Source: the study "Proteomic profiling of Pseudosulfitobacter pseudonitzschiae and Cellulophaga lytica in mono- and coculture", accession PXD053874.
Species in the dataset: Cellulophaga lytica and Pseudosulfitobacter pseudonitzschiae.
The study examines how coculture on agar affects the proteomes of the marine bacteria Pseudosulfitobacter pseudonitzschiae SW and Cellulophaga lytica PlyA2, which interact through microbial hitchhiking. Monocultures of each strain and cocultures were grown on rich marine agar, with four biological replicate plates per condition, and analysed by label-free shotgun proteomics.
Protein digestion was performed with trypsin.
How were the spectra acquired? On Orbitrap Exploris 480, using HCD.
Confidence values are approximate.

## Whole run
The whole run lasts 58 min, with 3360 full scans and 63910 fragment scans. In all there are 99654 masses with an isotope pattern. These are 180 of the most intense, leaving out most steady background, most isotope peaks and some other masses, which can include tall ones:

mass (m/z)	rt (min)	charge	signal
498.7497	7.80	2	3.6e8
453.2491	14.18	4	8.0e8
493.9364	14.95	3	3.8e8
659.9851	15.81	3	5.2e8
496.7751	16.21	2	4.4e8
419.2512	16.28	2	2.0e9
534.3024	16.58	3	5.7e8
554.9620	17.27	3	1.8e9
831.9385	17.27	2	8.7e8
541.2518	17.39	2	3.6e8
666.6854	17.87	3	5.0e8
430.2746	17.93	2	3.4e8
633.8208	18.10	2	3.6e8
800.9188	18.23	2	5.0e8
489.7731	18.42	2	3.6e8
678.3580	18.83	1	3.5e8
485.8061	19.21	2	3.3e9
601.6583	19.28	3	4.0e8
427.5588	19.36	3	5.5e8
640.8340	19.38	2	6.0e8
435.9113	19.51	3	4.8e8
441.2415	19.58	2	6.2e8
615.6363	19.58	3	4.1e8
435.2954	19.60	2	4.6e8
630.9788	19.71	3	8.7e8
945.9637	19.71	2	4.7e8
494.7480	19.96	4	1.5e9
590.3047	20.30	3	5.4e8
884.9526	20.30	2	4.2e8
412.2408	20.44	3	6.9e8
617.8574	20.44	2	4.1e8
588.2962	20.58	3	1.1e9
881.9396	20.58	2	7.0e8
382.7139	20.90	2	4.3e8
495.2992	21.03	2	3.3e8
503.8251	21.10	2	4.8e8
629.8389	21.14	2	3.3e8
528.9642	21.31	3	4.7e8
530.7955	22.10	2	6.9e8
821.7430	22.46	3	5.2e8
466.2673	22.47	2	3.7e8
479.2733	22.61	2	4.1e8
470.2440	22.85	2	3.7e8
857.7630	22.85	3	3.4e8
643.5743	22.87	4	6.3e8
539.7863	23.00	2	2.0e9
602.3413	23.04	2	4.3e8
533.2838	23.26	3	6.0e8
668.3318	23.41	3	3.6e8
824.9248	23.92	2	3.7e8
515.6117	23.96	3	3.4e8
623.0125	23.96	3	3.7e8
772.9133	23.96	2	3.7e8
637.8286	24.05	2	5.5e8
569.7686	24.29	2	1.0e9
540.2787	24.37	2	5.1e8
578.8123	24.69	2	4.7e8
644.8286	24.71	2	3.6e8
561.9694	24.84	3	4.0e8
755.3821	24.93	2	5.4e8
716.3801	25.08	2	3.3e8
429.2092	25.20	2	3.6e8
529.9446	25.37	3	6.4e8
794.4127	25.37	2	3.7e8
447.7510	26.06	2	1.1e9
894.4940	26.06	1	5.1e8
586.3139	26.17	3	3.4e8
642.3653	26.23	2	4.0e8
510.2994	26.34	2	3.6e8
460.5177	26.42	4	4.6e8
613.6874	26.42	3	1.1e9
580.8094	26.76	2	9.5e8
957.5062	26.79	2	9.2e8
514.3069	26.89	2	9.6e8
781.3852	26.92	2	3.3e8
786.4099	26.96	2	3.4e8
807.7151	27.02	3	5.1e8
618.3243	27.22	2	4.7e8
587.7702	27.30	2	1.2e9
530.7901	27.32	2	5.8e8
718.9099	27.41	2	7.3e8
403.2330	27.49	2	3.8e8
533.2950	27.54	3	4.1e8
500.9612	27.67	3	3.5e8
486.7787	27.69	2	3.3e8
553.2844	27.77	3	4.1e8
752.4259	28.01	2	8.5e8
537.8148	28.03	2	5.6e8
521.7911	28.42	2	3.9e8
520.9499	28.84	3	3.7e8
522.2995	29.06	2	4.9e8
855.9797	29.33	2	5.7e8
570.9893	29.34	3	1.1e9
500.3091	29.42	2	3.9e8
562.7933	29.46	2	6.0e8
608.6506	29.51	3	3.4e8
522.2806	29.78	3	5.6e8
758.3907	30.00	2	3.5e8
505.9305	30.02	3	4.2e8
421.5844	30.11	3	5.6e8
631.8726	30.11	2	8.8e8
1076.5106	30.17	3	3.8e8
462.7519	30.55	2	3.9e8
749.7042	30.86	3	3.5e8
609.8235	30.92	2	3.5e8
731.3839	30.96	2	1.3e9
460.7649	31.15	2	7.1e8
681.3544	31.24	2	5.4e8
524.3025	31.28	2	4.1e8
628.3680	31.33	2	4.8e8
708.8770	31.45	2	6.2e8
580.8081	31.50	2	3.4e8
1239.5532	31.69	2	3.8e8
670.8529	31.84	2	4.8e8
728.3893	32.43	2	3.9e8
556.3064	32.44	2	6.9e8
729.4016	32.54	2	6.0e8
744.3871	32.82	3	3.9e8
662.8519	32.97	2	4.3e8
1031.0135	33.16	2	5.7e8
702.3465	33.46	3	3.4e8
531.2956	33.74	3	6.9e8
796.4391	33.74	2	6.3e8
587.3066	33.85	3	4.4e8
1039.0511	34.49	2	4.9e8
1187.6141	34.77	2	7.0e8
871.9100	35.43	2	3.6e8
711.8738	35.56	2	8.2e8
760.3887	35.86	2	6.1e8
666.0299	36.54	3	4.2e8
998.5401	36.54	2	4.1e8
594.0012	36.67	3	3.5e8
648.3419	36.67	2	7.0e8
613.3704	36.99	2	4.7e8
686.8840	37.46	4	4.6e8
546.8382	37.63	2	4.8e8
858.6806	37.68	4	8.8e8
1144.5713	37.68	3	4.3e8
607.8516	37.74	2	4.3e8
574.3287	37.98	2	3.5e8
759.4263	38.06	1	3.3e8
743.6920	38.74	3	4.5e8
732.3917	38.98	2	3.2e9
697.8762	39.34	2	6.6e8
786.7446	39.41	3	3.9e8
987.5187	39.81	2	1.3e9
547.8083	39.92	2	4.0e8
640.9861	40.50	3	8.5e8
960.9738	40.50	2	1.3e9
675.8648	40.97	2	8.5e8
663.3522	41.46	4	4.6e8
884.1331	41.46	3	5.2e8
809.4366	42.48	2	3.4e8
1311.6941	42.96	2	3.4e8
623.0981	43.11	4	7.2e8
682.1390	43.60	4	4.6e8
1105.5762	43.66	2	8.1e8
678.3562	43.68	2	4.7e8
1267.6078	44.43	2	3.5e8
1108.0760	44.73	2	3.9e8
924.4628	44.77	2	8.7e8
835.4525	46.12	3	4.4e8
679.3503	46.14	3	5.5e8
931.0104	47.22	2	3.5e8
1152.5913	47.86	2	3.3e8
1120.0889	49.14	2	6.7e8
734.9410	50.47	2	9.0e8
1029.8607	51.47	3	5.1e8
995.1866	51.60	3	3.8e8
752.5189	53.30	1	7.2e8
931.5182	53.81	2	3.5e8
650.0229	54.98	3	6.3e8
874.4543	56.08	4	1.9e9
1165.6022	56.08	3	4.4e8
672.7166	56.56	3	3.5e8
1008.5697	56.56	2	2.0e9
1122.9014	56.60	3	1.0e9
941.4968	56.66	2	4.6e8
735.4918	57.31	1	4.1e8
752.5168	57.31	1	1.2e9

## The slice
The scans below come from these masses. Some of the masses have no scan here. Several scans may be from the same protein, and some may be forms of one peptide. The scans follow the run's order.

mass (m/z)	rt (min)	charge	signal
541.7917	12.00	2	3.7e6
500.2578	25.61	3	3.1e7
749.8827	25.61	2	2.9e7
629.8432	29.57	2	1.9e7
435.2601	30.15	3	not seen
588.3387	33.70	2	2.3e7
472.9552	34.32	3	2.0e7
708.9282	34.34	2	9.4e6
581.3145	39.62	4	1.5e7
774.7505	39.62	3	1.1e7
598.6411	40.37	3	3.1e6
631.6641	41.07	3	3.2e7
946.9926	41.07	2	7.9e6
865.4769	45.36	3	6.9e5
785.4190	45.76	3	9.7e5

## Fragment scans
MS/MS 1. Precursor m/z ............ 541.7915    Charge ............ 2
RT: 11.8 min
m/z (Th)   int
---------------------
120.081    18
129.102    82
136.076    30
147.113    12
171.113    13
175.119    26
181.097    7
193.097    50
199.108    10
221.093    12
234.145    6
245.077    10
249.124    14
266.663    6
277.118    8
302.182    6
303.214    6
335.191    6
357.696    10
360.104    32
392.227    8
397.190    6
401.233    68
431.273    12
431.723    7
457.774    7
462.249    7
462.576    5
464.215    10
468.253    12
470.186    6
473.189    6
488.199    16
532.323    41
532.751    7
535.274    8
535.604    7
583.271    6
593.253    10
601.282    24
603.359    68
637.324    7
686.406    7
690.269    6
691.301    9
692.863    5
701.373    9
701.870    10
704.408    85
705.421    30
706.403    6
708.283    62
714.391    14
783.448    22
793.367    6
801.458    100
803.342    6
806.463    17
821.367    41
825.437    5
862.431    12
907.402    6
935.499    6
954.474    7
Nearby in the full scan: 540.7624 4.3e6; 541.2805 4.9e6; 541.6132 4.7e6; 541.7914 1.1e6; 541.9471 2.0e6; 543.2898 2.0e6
Possible identities:
1) FEETKLTSK (90%)
Source protein: Chemotaxis methyl-accepting receptor HlyB-like 4HB MCP domain-containing protein (Celly_0932, F0RDL5)
Explained peaks:
  129.102 y(1)-H2O
  120.081 imm(F)
  806.463 y(7)
  249.124 a(2)
  468.253 y(8) 2+
  147.113 y(1)
  277.118 b(2)
  935.499 y(8)
  234.145 y(2)
  335.191 y(3)
Likely co-fragmented peptide: GYKDEDLPTATQKR, 3+, precursor 541.28. Ions: y(1) 175.119, b(2) 221.093, y(2) 303.214, y(3) 431.273, b(4) 464.215, y(4) 532.323, b(5) 593.253, y(5) 603.359, y(6) 704.408, b(6) 708.283, y(7) 801.458, b(7) 821.367

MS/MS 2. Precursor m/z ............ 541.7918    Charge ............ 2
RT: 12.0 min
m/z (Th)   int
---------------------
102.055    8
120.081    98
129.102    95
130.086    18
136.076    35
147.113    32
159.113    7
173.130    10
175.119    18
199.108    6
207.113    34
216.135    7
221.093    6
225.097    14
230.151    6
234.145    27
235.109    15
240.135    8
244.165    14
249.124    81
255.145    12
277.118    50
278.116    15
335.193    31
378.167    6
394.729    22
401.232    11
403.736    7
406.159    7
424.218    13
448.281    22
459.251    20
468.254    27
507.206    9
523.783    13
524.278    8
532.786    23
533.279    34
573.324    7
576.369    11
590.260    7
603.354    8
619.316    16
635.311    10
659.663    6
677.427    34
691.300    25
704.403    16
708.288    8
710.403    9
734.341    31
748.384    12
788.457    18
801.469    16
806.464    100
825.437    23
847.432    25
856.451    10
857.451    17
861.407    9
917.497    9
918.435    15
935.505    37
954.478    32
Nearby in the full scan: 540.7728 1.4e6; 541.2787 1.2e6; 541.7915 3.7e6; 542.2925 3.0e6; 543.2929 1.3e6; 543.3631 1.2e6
Same precursor as scan 1 and at about the same time. Recurring here: scan 1's b(2), y(1), y(2), y(3), y(7), y(8) and y(8) 2+.
Possible identities:
1) FEETKLTSK (99%)
Source protein: Chemotaxis methyl-accepting receptor HlyB-like 4HB MCP domain-containing protein (Celly_0932, F0RDL5)
Explained peaks:
  806.464 y(7)
  120.081 imm(F)
  129.102 y(1)-H2O
  249.124 a(2)
  277.118 b(2)
  935.505 y(8)
  677.427 y(6)
  533.279 precursor-NH3 2+
  147.113 y(1)
  335.193 y(3)
  234.145 y(2)
  468.254 y(8) 2+
  532.786 precursor-H2O 2+
  448.281 y(4)
  394.729 y(7)-H2O 2+
  459.251 y(8)-H2O 2+
  130.086 y(1)-NH3
  788.457 y(7)-H2O
  748.384 b(6)
  576.369 y(5)
  635.311 b(5)
  507.206 b(4)
  917.497 y(8)-H2O
  102.055 imm(E)
  406.159 b(3)
  403.736 y(7) 2+
  216.135 y(2)-H2O
  378.167 a(3)
  230.151 internal TK

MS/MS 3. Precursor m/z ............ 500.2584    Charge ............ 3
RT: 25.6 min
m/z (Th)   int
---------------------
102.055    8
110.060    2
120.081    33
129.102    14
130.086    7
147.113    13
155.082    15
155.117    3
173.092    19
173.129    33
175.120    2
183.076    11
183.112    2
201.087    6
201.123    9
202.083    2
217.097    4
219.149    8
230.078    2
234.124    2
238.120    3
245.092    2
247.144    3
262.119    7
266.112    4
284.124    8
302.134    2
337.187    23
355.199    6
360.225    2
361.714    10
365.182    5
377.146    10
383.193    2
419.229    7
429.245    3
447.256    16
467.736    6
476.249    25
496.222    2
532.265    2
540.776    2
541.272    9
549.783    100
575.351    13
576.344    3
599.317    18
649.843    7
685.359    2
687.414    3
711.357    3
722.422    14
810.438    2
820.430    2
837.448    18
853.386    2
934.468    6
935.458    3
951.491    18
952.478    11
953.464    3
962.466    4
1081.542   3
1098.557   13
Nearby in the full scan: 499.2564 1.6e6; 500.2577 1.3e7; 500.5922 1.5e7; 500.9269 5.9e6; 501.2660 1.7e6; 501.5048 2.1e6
Possible identities:
1) EATVFNDFKSNVK (99%)
Source protein: Chemotaxis methyl-accepting receptor HlyB-like 4HB MCP domain-containing protein (Celly_0932, F0RDL5)
Explained peaks:
  549.783 y(9) 2+
  120.081 imm(F)
  173.129 internal TV-CO
  476.249 y(8) 2+
  173.092 a(2)
  837.448 y(7)
  599.317 y(10) 2+
  951.491 y(8)
  447.256 y(4)
  129.102 y(1)-H2O
  722.422 y(6)
  1098.557 y(9)
  147.113 y(1)
  575.351 y(5)
  183.076 b(2)-H2O
  377.146 internal FND
  361.714 y(6) 2+
  201.123 internal TV
  541.272 y(9)-NH3 2+
  284.124 b(3)-H2O
  219.149 internal VF-CO
  102.055 a(1)
  262.119 internal FN
  130.086 y(1)-NH3
  419.229 y(7) 2+
  649.843 y(11) 2+
  467.736 y(8)-NH3 2+
  201.087 b(2)
  934.468 y(8)-NH3
  1081.542 y(9)-NH3
  429.245 y(4)-H2O
  247.144 internal VF
  230.078 internal ND
  360.225 y(3)
  383.193 b(4)-H2O
  234.124 internal FN-CO
  202.083 internal SN
  302.134 b(3)
  685.359 y(12) 2+
  183.112 internal TV-H2O
  540.776 y(9)-H2O 2+

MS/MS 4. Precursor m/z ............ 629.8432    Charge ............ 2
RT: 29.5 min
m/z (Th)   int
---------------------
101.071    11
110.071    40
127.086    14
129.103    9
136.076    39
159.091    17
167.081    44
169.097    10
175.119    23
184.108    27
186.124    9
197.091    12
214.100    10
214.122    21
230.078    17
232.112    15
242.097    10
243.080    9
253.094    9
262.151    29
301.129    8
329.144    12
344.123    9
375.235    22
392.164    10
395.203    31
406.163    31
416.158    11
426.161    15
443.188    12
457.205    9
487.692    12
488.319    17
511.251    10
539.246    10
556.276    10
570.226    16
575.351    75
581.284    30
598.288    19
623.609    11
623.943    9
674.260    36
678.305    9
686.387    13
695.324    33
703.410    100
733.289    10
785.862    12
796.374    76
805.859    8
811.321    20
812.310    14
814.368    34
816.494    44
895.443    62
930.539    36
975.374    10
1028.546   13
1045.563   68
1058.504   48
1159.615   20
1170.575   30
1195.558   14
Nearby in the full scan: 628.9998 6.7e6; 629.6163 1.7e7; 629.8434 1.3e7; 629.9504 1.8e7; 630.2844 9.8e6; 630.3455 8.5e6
Possible identities:
1) VNDNLQSLISR (99%)
Source protein: Chemotaxis methyl-accepting receptor HlyB-like 4HB MCP domain-containing protein (Celly_0932, F0RDL5)
Explained peaks:
  703.410 y(6)
  575.351 y(5)
  1045.563 y(9)
  816.494 y(7)
  930.539 y(8)
  262.151 y(2)
  175.119 y(1)
  375.235 y(3)
  214.122 b(2)
  1159.615 y(10)
  488.319 y(4)
  426.161 b(4)-NH3
  1028.546 y(9)-NH3
  686.387 y(6)-NH3
  443.188 b(4)
  329.144 b(3)
  197.091 b(2)-NH3
  101.071 imm(Q)
  539.246 b(5)-NH3
  556.276 b(5)
  344.123 internal NDN
  457.205 internal NDNL
  186.124 a(2)
Likely co-fragmented peptide: QMGPYDHYVTNWGYR, 3+, precursor 629.62. Ions: y(3) 395.203, y(4) 581.284, y(5) 695.324, y(6) 796.374, y(7) 895.443, y(8) 1058.504, y(9) 1195.558

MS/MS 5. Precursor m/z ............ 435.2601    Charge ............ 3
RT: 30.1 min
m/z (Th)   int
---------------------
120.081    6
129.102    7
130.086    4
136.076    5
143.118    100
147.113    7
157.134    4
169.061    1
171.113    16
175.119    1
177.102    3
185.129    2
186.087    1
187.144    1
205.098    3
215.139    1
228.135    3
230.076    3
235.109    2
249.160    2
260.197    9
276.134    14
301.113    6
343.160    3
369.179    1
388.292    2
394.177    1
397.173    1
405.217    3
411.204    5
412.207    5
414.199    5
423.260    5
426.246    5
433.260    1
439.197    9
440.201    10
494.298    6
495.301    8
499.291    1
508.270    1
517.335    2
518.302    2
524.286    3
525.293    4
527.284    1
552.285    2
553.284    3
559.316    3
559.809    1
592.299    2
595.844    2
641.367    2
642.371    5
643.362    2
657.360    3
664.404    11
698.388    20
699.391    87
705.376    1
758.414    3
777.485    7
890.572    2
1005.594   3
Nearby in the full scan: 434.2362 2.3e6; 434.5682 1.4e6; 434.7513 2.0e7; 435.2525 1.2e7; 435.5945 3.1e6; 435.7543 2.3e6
Possible identities:
1) IANDLIFEKLK (99%)
Source protein: Chemotaxis methyl-accepting receptor HlyB-like 4HB MCP domain-containing protein (Celly_0932, F0RDL5)
Explained peaks:
  664.404 y(5)
  260.197 y(2)
  129.102 y(1)-H2O
  147.113 y(1)
  777.485 y(6)
  120.081 imm(F)
  494.298 y(8)-H2O 2+
  414.199 b(4)
  157.134 a(2)
  130.086 y(1)-NH3
  1005.594 y(8)
  595.844 y(10) 2+
  517.335 y(4)
  185.129 b(2)
  388.292 y(3)
  890.572 y(7)
  499.291 a(5)
  397.173 b(4)-NH3
  527.284 b(5)

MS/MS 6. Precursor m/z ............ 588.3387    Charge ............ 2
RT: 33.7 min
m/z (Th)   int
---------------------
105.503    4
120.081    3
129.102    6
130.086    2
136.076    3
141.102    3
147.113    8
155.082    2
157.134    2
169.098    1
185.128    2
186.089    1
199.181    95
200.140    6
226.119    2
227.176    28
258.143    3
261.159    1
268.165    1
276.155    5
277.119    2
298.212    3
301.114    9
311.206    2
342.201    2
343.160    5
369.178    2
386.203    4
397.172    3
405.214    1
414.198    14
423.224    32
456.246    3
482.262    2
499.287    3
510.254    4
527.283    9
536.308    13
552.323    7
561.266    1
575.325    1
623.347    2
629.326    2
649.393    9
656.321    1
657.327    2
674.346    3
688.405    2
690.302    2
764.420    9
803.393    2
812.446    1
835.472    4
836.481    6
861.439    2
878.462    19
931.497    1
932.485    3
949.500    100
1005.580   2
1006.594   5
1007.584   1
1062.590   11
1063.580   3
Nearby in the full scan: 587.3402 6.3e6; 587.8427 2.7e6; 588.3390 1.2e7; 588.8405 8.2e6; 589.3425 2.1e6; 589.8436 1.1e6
Possible identities:
1) LIANDLIFEK (99%)
Source protein: Chemotaxis methyl-accepting receptor HlyB-like 4HB MCP domain-containing protein (Celly_0932, F0RDL5)
Explained peaks:
  949.500 y(8)
  199.181 a(2)
  423.224 y(3)
  227.176 b(2)
  878.462 y(7)
  414.198 internal IAND
  536.308 y(4)
  1062.590 y(9)
  649.393 y(5)
  764.420 y(6)
  527.283 b(5)
  301.114 internal AND
  147.113 y(1)
  129.102 y(1)-H2O
  343.160 internal NDL
  276.155 y(2)
  510.254 b(5)-NH3
  499.287 a(5)
  258.143 y(2)-H2O
  298.212 b(3)
  120.081 imm(F)
  456.246 internal NDLI
  130.086 y(1)-NH3
  342.201 internal DLI
  157.134 internal IA-CO
  185.128 internal IA
  277.119 internal FE
  861.439 y(7)-NH3
  405.214 y(3)-H2O
  931.497 y(8)-H2O
  261.159 internal IF
  186.089 internal AN

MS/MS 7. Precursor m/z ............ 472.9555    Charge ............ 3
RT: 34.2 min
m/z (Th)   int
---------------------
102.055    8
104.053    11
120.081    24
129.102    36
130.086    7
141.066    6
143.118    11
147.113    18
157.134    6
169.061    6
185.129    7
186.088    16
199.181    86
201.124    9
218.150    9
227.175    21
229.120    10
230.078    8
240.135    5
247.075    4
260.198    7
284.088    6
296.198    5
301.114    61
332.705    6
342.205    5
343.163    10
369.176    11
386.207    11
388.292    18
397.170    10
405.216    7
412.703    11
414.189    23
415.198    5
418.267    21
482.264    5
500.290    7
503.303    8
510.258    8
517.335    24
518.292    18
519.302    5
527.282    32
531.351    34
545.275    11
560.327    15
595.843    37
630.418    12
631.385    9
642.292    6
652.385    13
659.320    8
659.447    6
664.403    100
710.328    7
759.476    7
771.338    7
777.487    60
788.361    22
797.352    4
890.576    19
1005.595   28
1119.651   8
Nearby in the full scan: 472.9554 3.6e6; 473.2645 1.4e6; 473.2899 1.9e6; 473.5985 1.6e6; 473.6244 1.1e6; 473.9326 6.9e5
Against scan 5, the neutral mass is about 113.09 Da heavier. Recurring here: that scan's y(2), y(3), y(4), y(5), y(6), y(7), y(8) and y(10) 2+. Moved by the same mass: that scan's b(4) to 527.282 (b(5) here).
Possible identities:
1) LIANDLIFEKLK (99%)
Source protein: Chemotaxis methyl-accepting receptor HlyB-like 4HB MCP domain-containing protein (Celly_0932, F0RDL5)
Explained peaks:
  664.403 y(5)
  199.181 a(2)
  301.114 internal AND
  777.487 y(6)
  595.843 y(10) 2+
  129.102 y(1)-H2O
  527.282 b(5)
  1005.595 y(8)
  120.081 imm(F)
  517.335 y(4)
  227.175 b(2)
  890.576 y(7)
  388.292 y(3)
  147.113 y(1)
  186.088 internal AN
  560.327 y(9) 2+
  652.385 y(11) 2+
  343.163 internal NDL
  229.120 internal DL
  201.124 internal DL-CO
  230.078 internal ND
  102.055 imm(E)
  510.258 b(5)-NH3
  503.303 y(8) 2+
  1119.651 y(9)
  405.216 internal FEK
  260.198 y(2)
  130.086 y(1)-NH3
  759.476 y(6)-H2O
  185.129 internal IA
  157.134 internal IA-CO
  332.705 y(5) 2+
  342.205 internal DLI
Likely co-fragmented peptide: KGLDMNEVLSLAK, 3+, precursor 473.26. Ions: y(2) 218.150, y(4) 418.267, y(5) 531.351, b(5) 545.275, y(6) 630.418, b(6) 659.320, b(7) 788.361

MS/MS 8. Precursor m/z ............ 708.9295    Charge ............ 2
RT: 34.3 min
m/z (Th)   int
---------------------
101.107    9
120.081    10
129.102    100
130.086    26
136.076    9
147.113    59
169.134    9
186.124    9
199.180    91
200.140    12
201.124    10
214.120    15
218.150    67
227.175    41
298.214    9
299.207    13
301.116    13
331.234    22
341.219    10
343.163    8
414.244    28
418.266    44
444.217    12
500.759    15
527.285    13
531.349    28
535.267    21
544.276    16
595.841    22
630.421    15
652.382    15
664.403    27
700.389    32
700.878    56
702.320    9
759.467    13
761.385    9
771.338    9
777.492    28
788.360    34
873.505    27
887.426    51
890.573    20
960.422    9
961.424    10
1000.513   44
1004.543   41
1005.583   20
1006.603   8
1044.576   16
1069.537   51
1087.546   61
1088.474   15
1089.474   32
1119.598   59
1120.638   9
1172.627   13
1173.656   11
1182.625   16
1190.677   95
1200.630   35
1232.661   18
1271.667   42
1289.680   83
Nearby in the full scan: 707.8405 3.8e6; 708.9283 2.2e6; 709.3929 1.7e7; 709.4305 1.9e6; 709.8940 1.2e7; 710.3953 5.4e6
Same neutral mass as scan 7, in a different charge state and at about the same time. The peaks in common include scan 7's b(5), y(1), y(5), y(6), y(7), y(8), y(10) 2+ and y(11) 2+.
Possible identities:
1) LIANDLIFEKLK (99%)
Source protein: Chemotaxis methyl-accepting receptor HlyB-like 4HB MCP domain-containing protein (Celly_0932, F0RDL5)
Explained peaks:
  129.102 y(1)-H2O
  1190.677 y(10)
  199.180 a(2)
  147.113 y(1)
  227.175 b(2)
  777.492 y(6)
  664.403 y(5)
  130.086 y(1)-NH3
  595.841 y(10) 2+
  890.573 y(7)
  1005.583 y(8)
  652.382 y(11) 2+
  527.285 b(5)
  759.467 y(6)-H2O
  301.116 internal AND
  1173.656 y(10)-NH3
  120.081 imm(F)
  298.214 b(3)
  101.107 imm(K)
  343.163 internal NDL
Likely co-fragmented peptide: KGLDMNEVLSLAK, 2+, precursor 709.39. Ions: b(2) 186.124, y(2) 218.150, b(3) 299.207, y(3) 331.234, y(4) 418.266, y(5) 531.349, y(6) 630.421, b(7) 788.360, y(8) 873.505, b(8) 887.426, b(9) 1000.513, y(9) 1004.543, b(10) 1087.546, b(11) 1200.630, y(11) 1232.661, b(12) 1271.667, y(12) 1289.680

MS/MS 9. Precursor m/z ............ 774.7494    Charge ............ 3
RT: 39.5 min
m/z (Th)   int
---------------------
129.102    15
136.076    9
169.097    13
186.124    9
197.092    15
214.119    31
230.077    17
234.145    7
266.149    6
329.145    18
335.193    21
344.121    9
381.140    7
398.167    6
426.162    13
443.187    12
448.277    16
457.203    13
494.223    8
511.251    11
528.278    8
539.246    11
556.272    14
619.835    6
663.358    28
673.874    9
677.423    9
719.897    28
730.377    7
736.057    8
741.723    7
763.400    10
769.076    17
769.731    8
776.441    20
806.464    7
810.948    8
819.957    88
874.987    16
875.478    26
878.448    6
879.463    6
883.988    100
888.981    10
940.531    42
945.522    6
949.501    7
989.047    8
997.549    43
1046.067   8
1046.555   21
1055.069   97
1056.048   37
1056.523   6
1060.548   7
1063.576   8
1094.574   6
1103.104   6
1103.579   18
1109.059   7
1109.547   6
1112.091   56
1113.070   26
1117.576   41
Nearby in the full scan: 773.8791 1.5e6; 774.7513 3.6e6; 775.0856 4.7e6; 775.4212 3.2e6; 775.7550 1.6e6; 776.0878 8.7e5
Compared with scan 4, the neutral mass is about 1063.55 Da heavier. Recurring here: scan 4's b(2), b(3), b(4) and b(5).
Possible identities:
1) VNDNLQSLISRFEETKLTSK (99%)
Source protein: Chemotaxis methyl-accepting receptor HlyB-like 4HB MCP domain-containing protein (Celly_0932, F0RDL5)
Explained peaks:
  883.988 y(15) 2+
  1055.069 y(18) 2+
  819.957 y(14) 2+
  1112.091 y(19) 2+
  940.531 y(16) 2+
  214.119 b(2)
  663.358 y(11) 2+
  719.897 y(12) 2+
  875.478 y(15)-NH3 2+
  1046.555 y(18)-NH3 2+
  335.193 y(3)
  776.441 y(13) 2+
  329.145 b(3)
  1103.579 y(19)-NH3 2+
  230.077 internal ND
  769.076 precursor-NH3 3+
  874.987 y(15)-H2O 2+
  448.277 y(4)
  197.092 b(2)-NH3
  129.102 y(1)-H2O
  556.272 b(5)
  426.162 b(4)-NH3
  457.203 internal NDNL
  443.187 b(4)
  539.246 b(5)-NH3
  186.124 a(2)
  677.423 y(6)
  344.121 internal NDN
  1046.067 y(18)-H2O 2+
  810.948 y(14)-H2O 2+
  528.278 a(5)
  989.047 y(17)-NH3 2+
  806.464 y(7)
  234.145 y(2)
  741.723 y(19) 3+
  619.835 y(10) 2+

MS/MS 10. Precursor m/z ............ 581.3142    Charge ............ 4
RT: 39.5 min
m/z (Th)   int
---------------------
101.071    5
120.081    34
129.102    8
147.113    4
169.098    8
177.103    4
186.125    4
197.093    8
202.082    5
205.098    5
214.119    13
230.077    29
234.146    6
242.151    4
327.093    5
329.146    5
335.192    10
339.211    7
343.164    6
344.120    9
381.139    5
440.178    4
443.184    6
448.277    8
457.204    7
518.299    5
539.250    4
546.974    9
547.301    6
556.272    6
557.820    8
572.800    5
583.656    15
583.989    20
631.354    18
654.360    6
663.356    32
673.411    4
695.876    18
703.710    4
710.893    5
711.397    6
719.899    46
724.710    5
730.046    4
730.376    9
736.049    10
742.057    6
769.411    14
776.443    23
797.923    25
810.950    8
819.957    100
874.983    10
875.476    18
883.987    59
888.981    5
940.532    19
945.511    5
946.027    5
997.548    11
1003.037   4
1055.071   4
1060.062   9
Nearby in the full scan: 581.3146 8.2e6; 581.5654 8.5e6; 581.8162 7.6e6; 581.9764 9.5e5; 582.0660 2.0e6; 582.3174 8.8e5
The same neutral mass as scan 9, at another charge and at about the same time. Recurring here: that scan's y(4), y(11) 2+, y(12) 2+, y(13) 2+, y(14) 2+, y(15) 2+, y(16) 2+ and y(18) 2+.
Possible identities:
1) VNDNLQSLISRFEETKLTSK (99%)
Source protein: Chemotaxis methyl-accepting receptor HlyB-like 4HB MCP domain-containing protein (Celly_0932, F0RDL5)
Explained peaks:
  819.957 y(14) 2+
  883.987 y(15) 2+
  719.899 y(12) 2+
  120.081 imm(F)
  663.356 y(11) 2+
  230.077 internal ND
  776.443 y(13) 2+
  940.532 y(16) 2+
  875.476 y(15)-NH3 2+
  214.119 b(2)
  874.983 y(15)-H2O 2+
  335.192 y(3)
  344.120 internal NDN
  546.974 y(14) 3+
  810.950 y(14)-H2O 2+
  448.277 y(4)
  129.102 y(1)-H2O
  197.093 b(2)-NH3
  457.204 internal NDNL
  339.211 y(6) 2+
  443.184 b(4)
  556.272 b(5)
  234.146 y(2)
  343.164 internal DNL
  711.397 y(12)-H2O 2+ M+1
  202.082 internal ND-CO
  101.071 imm(Q)
  710.893 y(12)-H2O 2+
  329.146 b(3)
  703.710 y(18) 3+
  242.151 internal LQ
  147.113 y(1)
  186.125 a(2)
  539.250 b(5)-NH3
  1055.071 y(18) 2+

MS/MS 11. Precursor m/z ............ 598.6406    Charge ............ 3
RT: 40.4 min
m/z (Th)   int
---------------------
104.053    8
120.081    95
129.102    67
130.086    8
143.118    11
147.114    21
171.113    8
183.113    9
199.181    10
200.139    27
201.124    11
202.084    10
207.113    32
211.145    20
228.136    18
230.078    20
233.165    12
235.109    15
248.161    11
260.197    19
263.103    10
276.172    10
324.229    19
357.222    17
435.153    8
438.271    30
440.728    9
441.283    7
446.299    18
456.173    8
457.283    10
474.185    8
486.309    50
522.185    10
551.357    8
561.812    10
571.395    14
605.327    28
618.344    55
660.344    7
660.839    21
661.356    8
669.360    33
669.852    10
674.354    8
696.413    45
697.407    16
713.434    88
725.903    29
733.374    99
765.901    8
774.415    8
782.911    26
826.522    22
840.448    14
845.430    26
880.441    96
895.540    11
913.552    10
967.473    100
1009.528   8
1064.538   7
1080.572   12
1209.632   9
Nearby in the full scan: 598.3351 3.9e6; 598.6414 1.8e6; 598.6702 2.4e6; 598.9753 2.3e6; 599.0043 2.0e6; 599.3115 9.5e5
Possible identities:
1) NDNLQSLISRFEETK (99%)
Source protein: Chemotaxis methyl-accepting receptor HlyB-like 4HB MCP domain-containing protein (Celly_0932, F0RDL5)
Explained peaks:
  967.473 b(9)-H2O
  880.441 b(8)-H2O
  120.081 imm(F)
  129.102 y(1)-H2O
  669.360 y(11) 2+
  725.903 y(12) 2+
  605.327 y(10) 2+
  782.911 y(13) 2+
  147.114 y(1)
  660.839 y(11)-NH3 2+
  230.078 b(2)
  840.448 y(14) 2+
  248.161 y(2)
  561.812 y(9) 2+
  202.084 a(2)
  1209.632 y(10)
  130.086 y(1)-NH3
  1009.528 y(8)
  774.415 y(13)-NH3 2+
  660.344 y(11)-H2O 2+

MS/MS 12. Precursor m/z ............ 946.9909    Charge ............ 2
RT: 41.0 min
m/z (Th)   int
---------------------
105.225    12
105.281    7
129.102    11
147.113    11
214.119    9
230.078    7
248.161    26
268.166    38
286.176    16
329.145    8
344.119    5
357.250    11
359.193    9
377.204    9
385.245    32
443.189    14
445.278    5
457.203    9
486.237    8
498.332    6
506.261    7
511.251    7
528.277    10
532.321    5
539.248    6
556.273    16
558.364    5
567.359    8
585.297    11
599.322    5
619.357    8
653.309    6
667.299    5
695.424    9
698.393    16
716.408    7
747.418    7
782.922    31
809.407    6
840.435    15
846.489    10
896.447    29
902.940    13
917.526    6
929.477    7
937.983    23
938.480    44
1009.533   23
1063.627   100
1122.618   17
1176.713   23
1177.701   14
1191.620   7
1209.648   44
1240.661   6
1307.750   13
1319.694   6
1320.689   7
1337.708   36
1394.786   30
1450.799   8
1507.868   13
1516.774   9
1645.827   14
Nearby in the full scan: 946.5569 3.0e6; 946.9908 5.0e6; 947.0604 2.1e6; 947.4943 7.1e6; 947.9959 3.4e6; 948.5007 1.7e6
Compared with scan 11, the neutral mass is about 99.07 Da heavier. The peaks in common include that scan's y(1), y(2), y(8), y(10), y(13) 2+ and y(14) 2+. Moved by the same mass: scan 11's b(2) to 329.145 (b(3) here).
Possible identities:
1) VNDNLQSLISRFEETK (99%)
Source protein: Chemotaxis methyl-accepting receptor HlyB-like 4HB MCP domain-containing protein (Celly_0932, F0RDL5)
Explained peaks:
  938.480 precursor-NH3 2+
  1209.648 y(10)
  1337.708 y(11)
  782.922 y(13) 2+
  896.447 y(7)
  248.161 y(2)
  1009.533 y(8)
  937.983 precursor-H2O 2+
  1122.618 y(9)
  556.273 b(5)
  840.435 y(14) 2+
  1645.827 b(14)
  443.189 b(4)
  129.102 y(1)-H2O
  147.113 y(1)
  528.277 a(5)
  214.119 b(2)
  457.203 internal NDNL
  359.193 y(3)-H2O
  1516.774 b(13)
  377.204 y(3)
  1450.799 y(12)
  329.145 b(3)
  1320.689 y(11)-NH3
  230.078 internal ND
  539.248 b(5)-NH3
  653.309 y(5)
  1240.661 b(11)
  1319.694 y(11)-H2O
  667.299 b(6)-NH3
  344.119 internal NDN
Likely co-fragmented peptide: ATLVISMLPASLHIQVAK, 2+, precursor 946.56. Ions: b(3) 286.176, b(4) 385.245, y(4) 445.278, b(5) 498.332, y(5) 558.364, y(6) 695.424, y(10) 1063.627, y(11) 1176.713, y(12) 1307.750, y(13) 1394.786, y(14) 1507.868

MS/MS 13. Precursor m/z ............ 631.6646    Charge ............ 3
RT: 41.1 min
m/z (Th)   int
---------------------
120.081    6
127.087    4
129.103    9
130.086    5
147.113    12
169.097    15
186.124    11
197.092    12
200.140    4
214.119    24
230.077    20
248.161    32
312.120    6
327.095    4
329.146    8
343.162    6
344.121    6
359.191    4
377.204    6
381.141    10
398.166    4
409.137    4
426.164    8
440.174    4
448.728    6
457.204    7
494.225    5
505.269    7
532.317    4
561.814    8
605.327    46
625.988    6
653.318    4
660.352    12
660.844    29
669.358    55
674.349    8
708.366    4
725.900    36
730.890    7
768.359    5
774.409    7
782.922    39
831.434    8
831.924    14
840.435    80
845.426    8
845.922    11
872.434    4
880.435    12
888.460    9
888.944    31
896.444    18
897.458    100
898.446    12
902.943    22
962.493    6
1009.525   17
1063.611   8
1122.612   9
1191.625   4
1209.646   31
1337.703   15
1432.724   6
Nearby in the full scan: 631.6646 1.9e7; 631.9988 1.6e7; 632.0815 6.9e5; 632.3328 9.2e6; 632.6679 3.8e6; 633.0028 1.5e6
Same neutral mass as scan 12, at another charge and at about the same time. The peaks in common include that scan's y(5), y(7), y(8), y(9), y(10), y(11), y(13) 2+ and y(14) 2+.
Possible identities:
1) VNDNLQSLISRFEETK (99%)
Source protein: Chemotaxis methyl-accepting receptor HlyB-like 4HB MCP domain-containing protein (Celly_0932, F0RDL5)
Explained peaks:
  897.458 y(15) 2+
  840.435 y(14) 2+
  669.358 y(11) 2+
  605.327 y(10) 2+
  782.922 y(13) 2+
  725.900 y(12) 2+
  248.161 y(2)
  888.944 y(15)-NH3 2+
  1209.646 y(10)
  660.844 y(11)-NH3 2+
  214.119 b(2)
  230.077 internal ND
  896.444 y(7)
  1009.525 y(8)
  1337.703 y(11)
  831.924 y(14)-NH3 2+
  660.352 y(11)-H2O 2+
  197.092 b(2)-NH3
  147.113 y(1)
  186.124 a(2)
  1122.612 y(9)
  888.460 y(15)-H2O 2+
  129.103 y(1)-H2O
  831.434 y(14)-H2O 2+
  426.164 b(4)-NH3
  329.146 b(3)
  561.814 y(9) 2+
  505.269 y(8) 2+
  774.409 y(13)-NH3 2+
  457.204 internal NDNL
  377.204 y(3)
  448.728 y(7) 2+
  344.121 internal NDN
  120.081 imm(F)
  625.988 precursor-NH3 3+
  312.120 b(3)-NH3
  343.162 internal DNL
  130.086 y(1)-NH3
  1191.625 y(10)-H2O
  359.191 y(3)-H2O
  653.318 y(5)

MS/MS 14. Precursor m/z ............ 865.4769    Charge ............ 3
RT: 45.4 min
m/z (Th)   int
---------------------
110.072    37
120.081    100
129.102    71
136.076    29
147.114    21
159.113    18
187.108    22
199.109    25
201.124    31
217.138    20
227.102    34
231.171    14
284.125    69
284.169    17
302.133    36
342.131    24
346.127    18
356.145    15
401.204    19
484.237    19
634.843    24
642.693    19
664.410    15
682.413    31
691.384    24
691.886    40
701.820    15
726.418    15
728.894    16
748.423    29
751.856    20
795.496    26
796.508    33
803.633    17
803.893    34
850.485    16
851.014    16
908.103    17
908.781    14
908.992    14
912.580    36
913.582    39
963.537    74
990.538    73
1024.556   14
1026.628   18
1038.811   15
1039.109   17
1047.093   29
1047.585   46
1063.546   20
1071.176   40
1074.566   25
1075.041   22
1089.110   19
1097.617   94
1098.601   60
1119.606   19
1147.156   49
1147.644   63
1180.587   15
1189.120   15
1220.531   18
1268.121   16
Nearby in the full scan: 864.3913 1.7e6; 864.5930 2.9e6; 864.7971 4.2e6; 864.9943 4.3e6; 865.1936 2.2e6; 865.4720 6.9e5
Possible identities:
1) DSVVTIYEDRLIANDLIFEKLK (90%)
Source protein: Chemotaxis methyl-accepting receptor HlyB-like 4HB MCP domain-containing protein (Celly_0932, F0RDL5)
Explained peaks:
  120.081 imm(F)
  1097.617 y(18) 2+
  990.538 y(16) 2+
  129.102 y(1)-H2O
  284.125 b(3)-H2O
  1147.156 y(19) 2+
  302.133 b(3)
  1047.093 y(17) 2+
  136.076 imm(Y)
  147.114 y(1)
  401.204 b(4)
  1089.110 y(18)-NH3 2+
  484.237 b(5)-H2O
  664.410 y(5)

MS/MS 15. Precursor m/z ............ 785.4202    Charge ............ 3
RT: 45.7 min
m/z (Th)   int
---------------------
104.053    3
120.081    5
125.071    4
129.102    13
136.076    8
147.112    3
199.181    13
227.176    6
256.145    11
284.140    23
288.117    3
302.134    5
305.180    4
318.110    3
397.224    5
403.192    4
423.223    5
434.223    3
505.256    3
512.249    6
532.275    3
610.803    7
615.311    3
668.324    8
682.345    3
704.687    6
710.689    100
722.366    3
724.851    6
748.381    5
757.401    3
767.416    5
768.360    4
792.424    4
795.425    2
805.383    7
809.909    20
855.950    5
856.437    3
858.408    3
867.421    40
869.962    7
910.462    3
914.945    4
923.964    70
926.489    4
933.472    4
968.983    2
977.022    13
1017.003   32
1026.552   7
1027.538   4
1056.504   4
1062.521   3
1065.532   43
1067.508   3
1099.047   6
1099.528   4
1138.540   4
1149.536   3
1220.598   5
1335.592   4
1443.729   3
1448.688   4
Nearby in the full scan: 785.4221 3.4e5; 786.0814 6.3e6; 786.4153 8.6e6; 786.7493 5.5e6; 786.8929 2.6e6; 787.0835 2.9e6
Possible identities:
1) DSVVTIYEDRLIANDLIFEK at M+1 (75%)
2) something unlisted (25%)
Source protein: Chemotaxis methyl-accepting receptor HlyB-like 4HB MCP domain-containing protein (Celly_0932, F0RDL5), if the peptide is right
Explained peaks:
  977.022 y(16) 2+
  129.102 y(1)-H2O
  136.076 imm(Y)
  869.962 y(14) 2+
  1026.552 y(17) 2+
  302.134 b(3)
  423.223 y(3)
  120.081 imm(F)
  926.489 y(15) 2+
  147.112 y(1)

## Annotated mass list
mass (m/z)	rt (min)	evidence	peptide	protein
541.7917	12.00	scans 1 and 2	FEETKLTSK	Chemotaxis methyl-accepting receptor HlyB-like 4HB MCP domain-containing protein (F0RDL5)
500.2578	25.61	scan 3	EATVFNDFKSNVK	Chemotaxis methyl-accepting receptor HlyB-like 4HB MCP domain-containing protein (F0RDL5)
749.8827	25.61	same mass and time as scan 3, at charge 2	EATVFNDFKSNVK	Chemotaxis methyl-accepting receptor HlyB-like 4HB MCP domain-containing protein (F0RDL5)
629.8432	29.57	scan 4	VNDNLQSLISR	Chemotaxis methyl-accepting receptor HlyB-like 4HB MCP domain-containing protein (F0RDL5)
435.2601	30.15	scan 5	IANDLIFEKLK	Chemotaxis methyl-accepting receptor HlyB-like 4HB MCP domain-containing protein (F0RDL5)
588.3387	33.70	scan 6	LIANDLIFEK	Chemotaxis methyl-accepting receptor HlyB-like 4HB MCP domain-containing protein (F0RDL5)
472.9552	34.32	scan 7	LIANDLIFEKLK	Chemotaxis methyl-accepting receptor HlyB-like 4HB MCP domain-containing protein (F0RDL5)
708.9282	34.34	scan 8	LIANDLIFEKLK	Chemotaxis methyl-accepting receptor HlyB-like 4HB MCP domain-containing protein (F0RDL5)
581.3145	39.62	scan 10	VNDNLQSLISRFEETKLTSK	Chemotaxis methyl-accepting receptor HlyB-like 4HB MCP domain-containing protein (F0RDL5)
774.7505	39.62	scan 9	VNDNLQSLISRFEETKLTSK	Chemotaxis methyl-accepting receptor HlyB-like 4HB MCP domain-containing protein (F0RDL5)
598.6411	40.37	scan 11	NDNLQSLISRFEETK	Chemotaxis methyl-accepting receptor HlyB-like 4HB MCP domain-containing protein (F0RDL5)
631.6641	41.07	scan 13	VNDNLQSLISRFEETK	Chemotaxis methyl-accepting receptor HlyB-like 4HB MCP domain-containing protein (F0RDL5)
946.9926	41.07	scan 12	VNDNLQSLISRFEETK	Chemotaxis methyl-accepting receptor HlyB-like 4HB MCP domain-containing protein (F0RDL5)
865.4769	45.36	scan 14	DSVVTIYEDRLIANDLIFEKLK	Chemotaxis methyl-accepting receptor HlyB-like 4HB MCP domain-containing protein (F0RDL5)
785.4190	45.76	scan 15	DSVVTIYEDRLIANDLIFEK at M+1 (uncertain)	Chemotaxis methyl-accepting receptor HlyB-like 4HB MCP domain-containing protein (F0RDL5), if the peptide is right

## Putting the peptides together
- Scans 1, 2, 3, 4, 5, 6, 7, 8, 9, 10, 11, 12, 13 and 14: 10 peptides of Chemotaxis methyl-accepting receptor HlyB-like 4HB MCP domain-containing protein (Celly_0932, F0RDL5). These scans cover residues 36-57 and 81-113 of its 199 residues. Scan 15 may belong here too.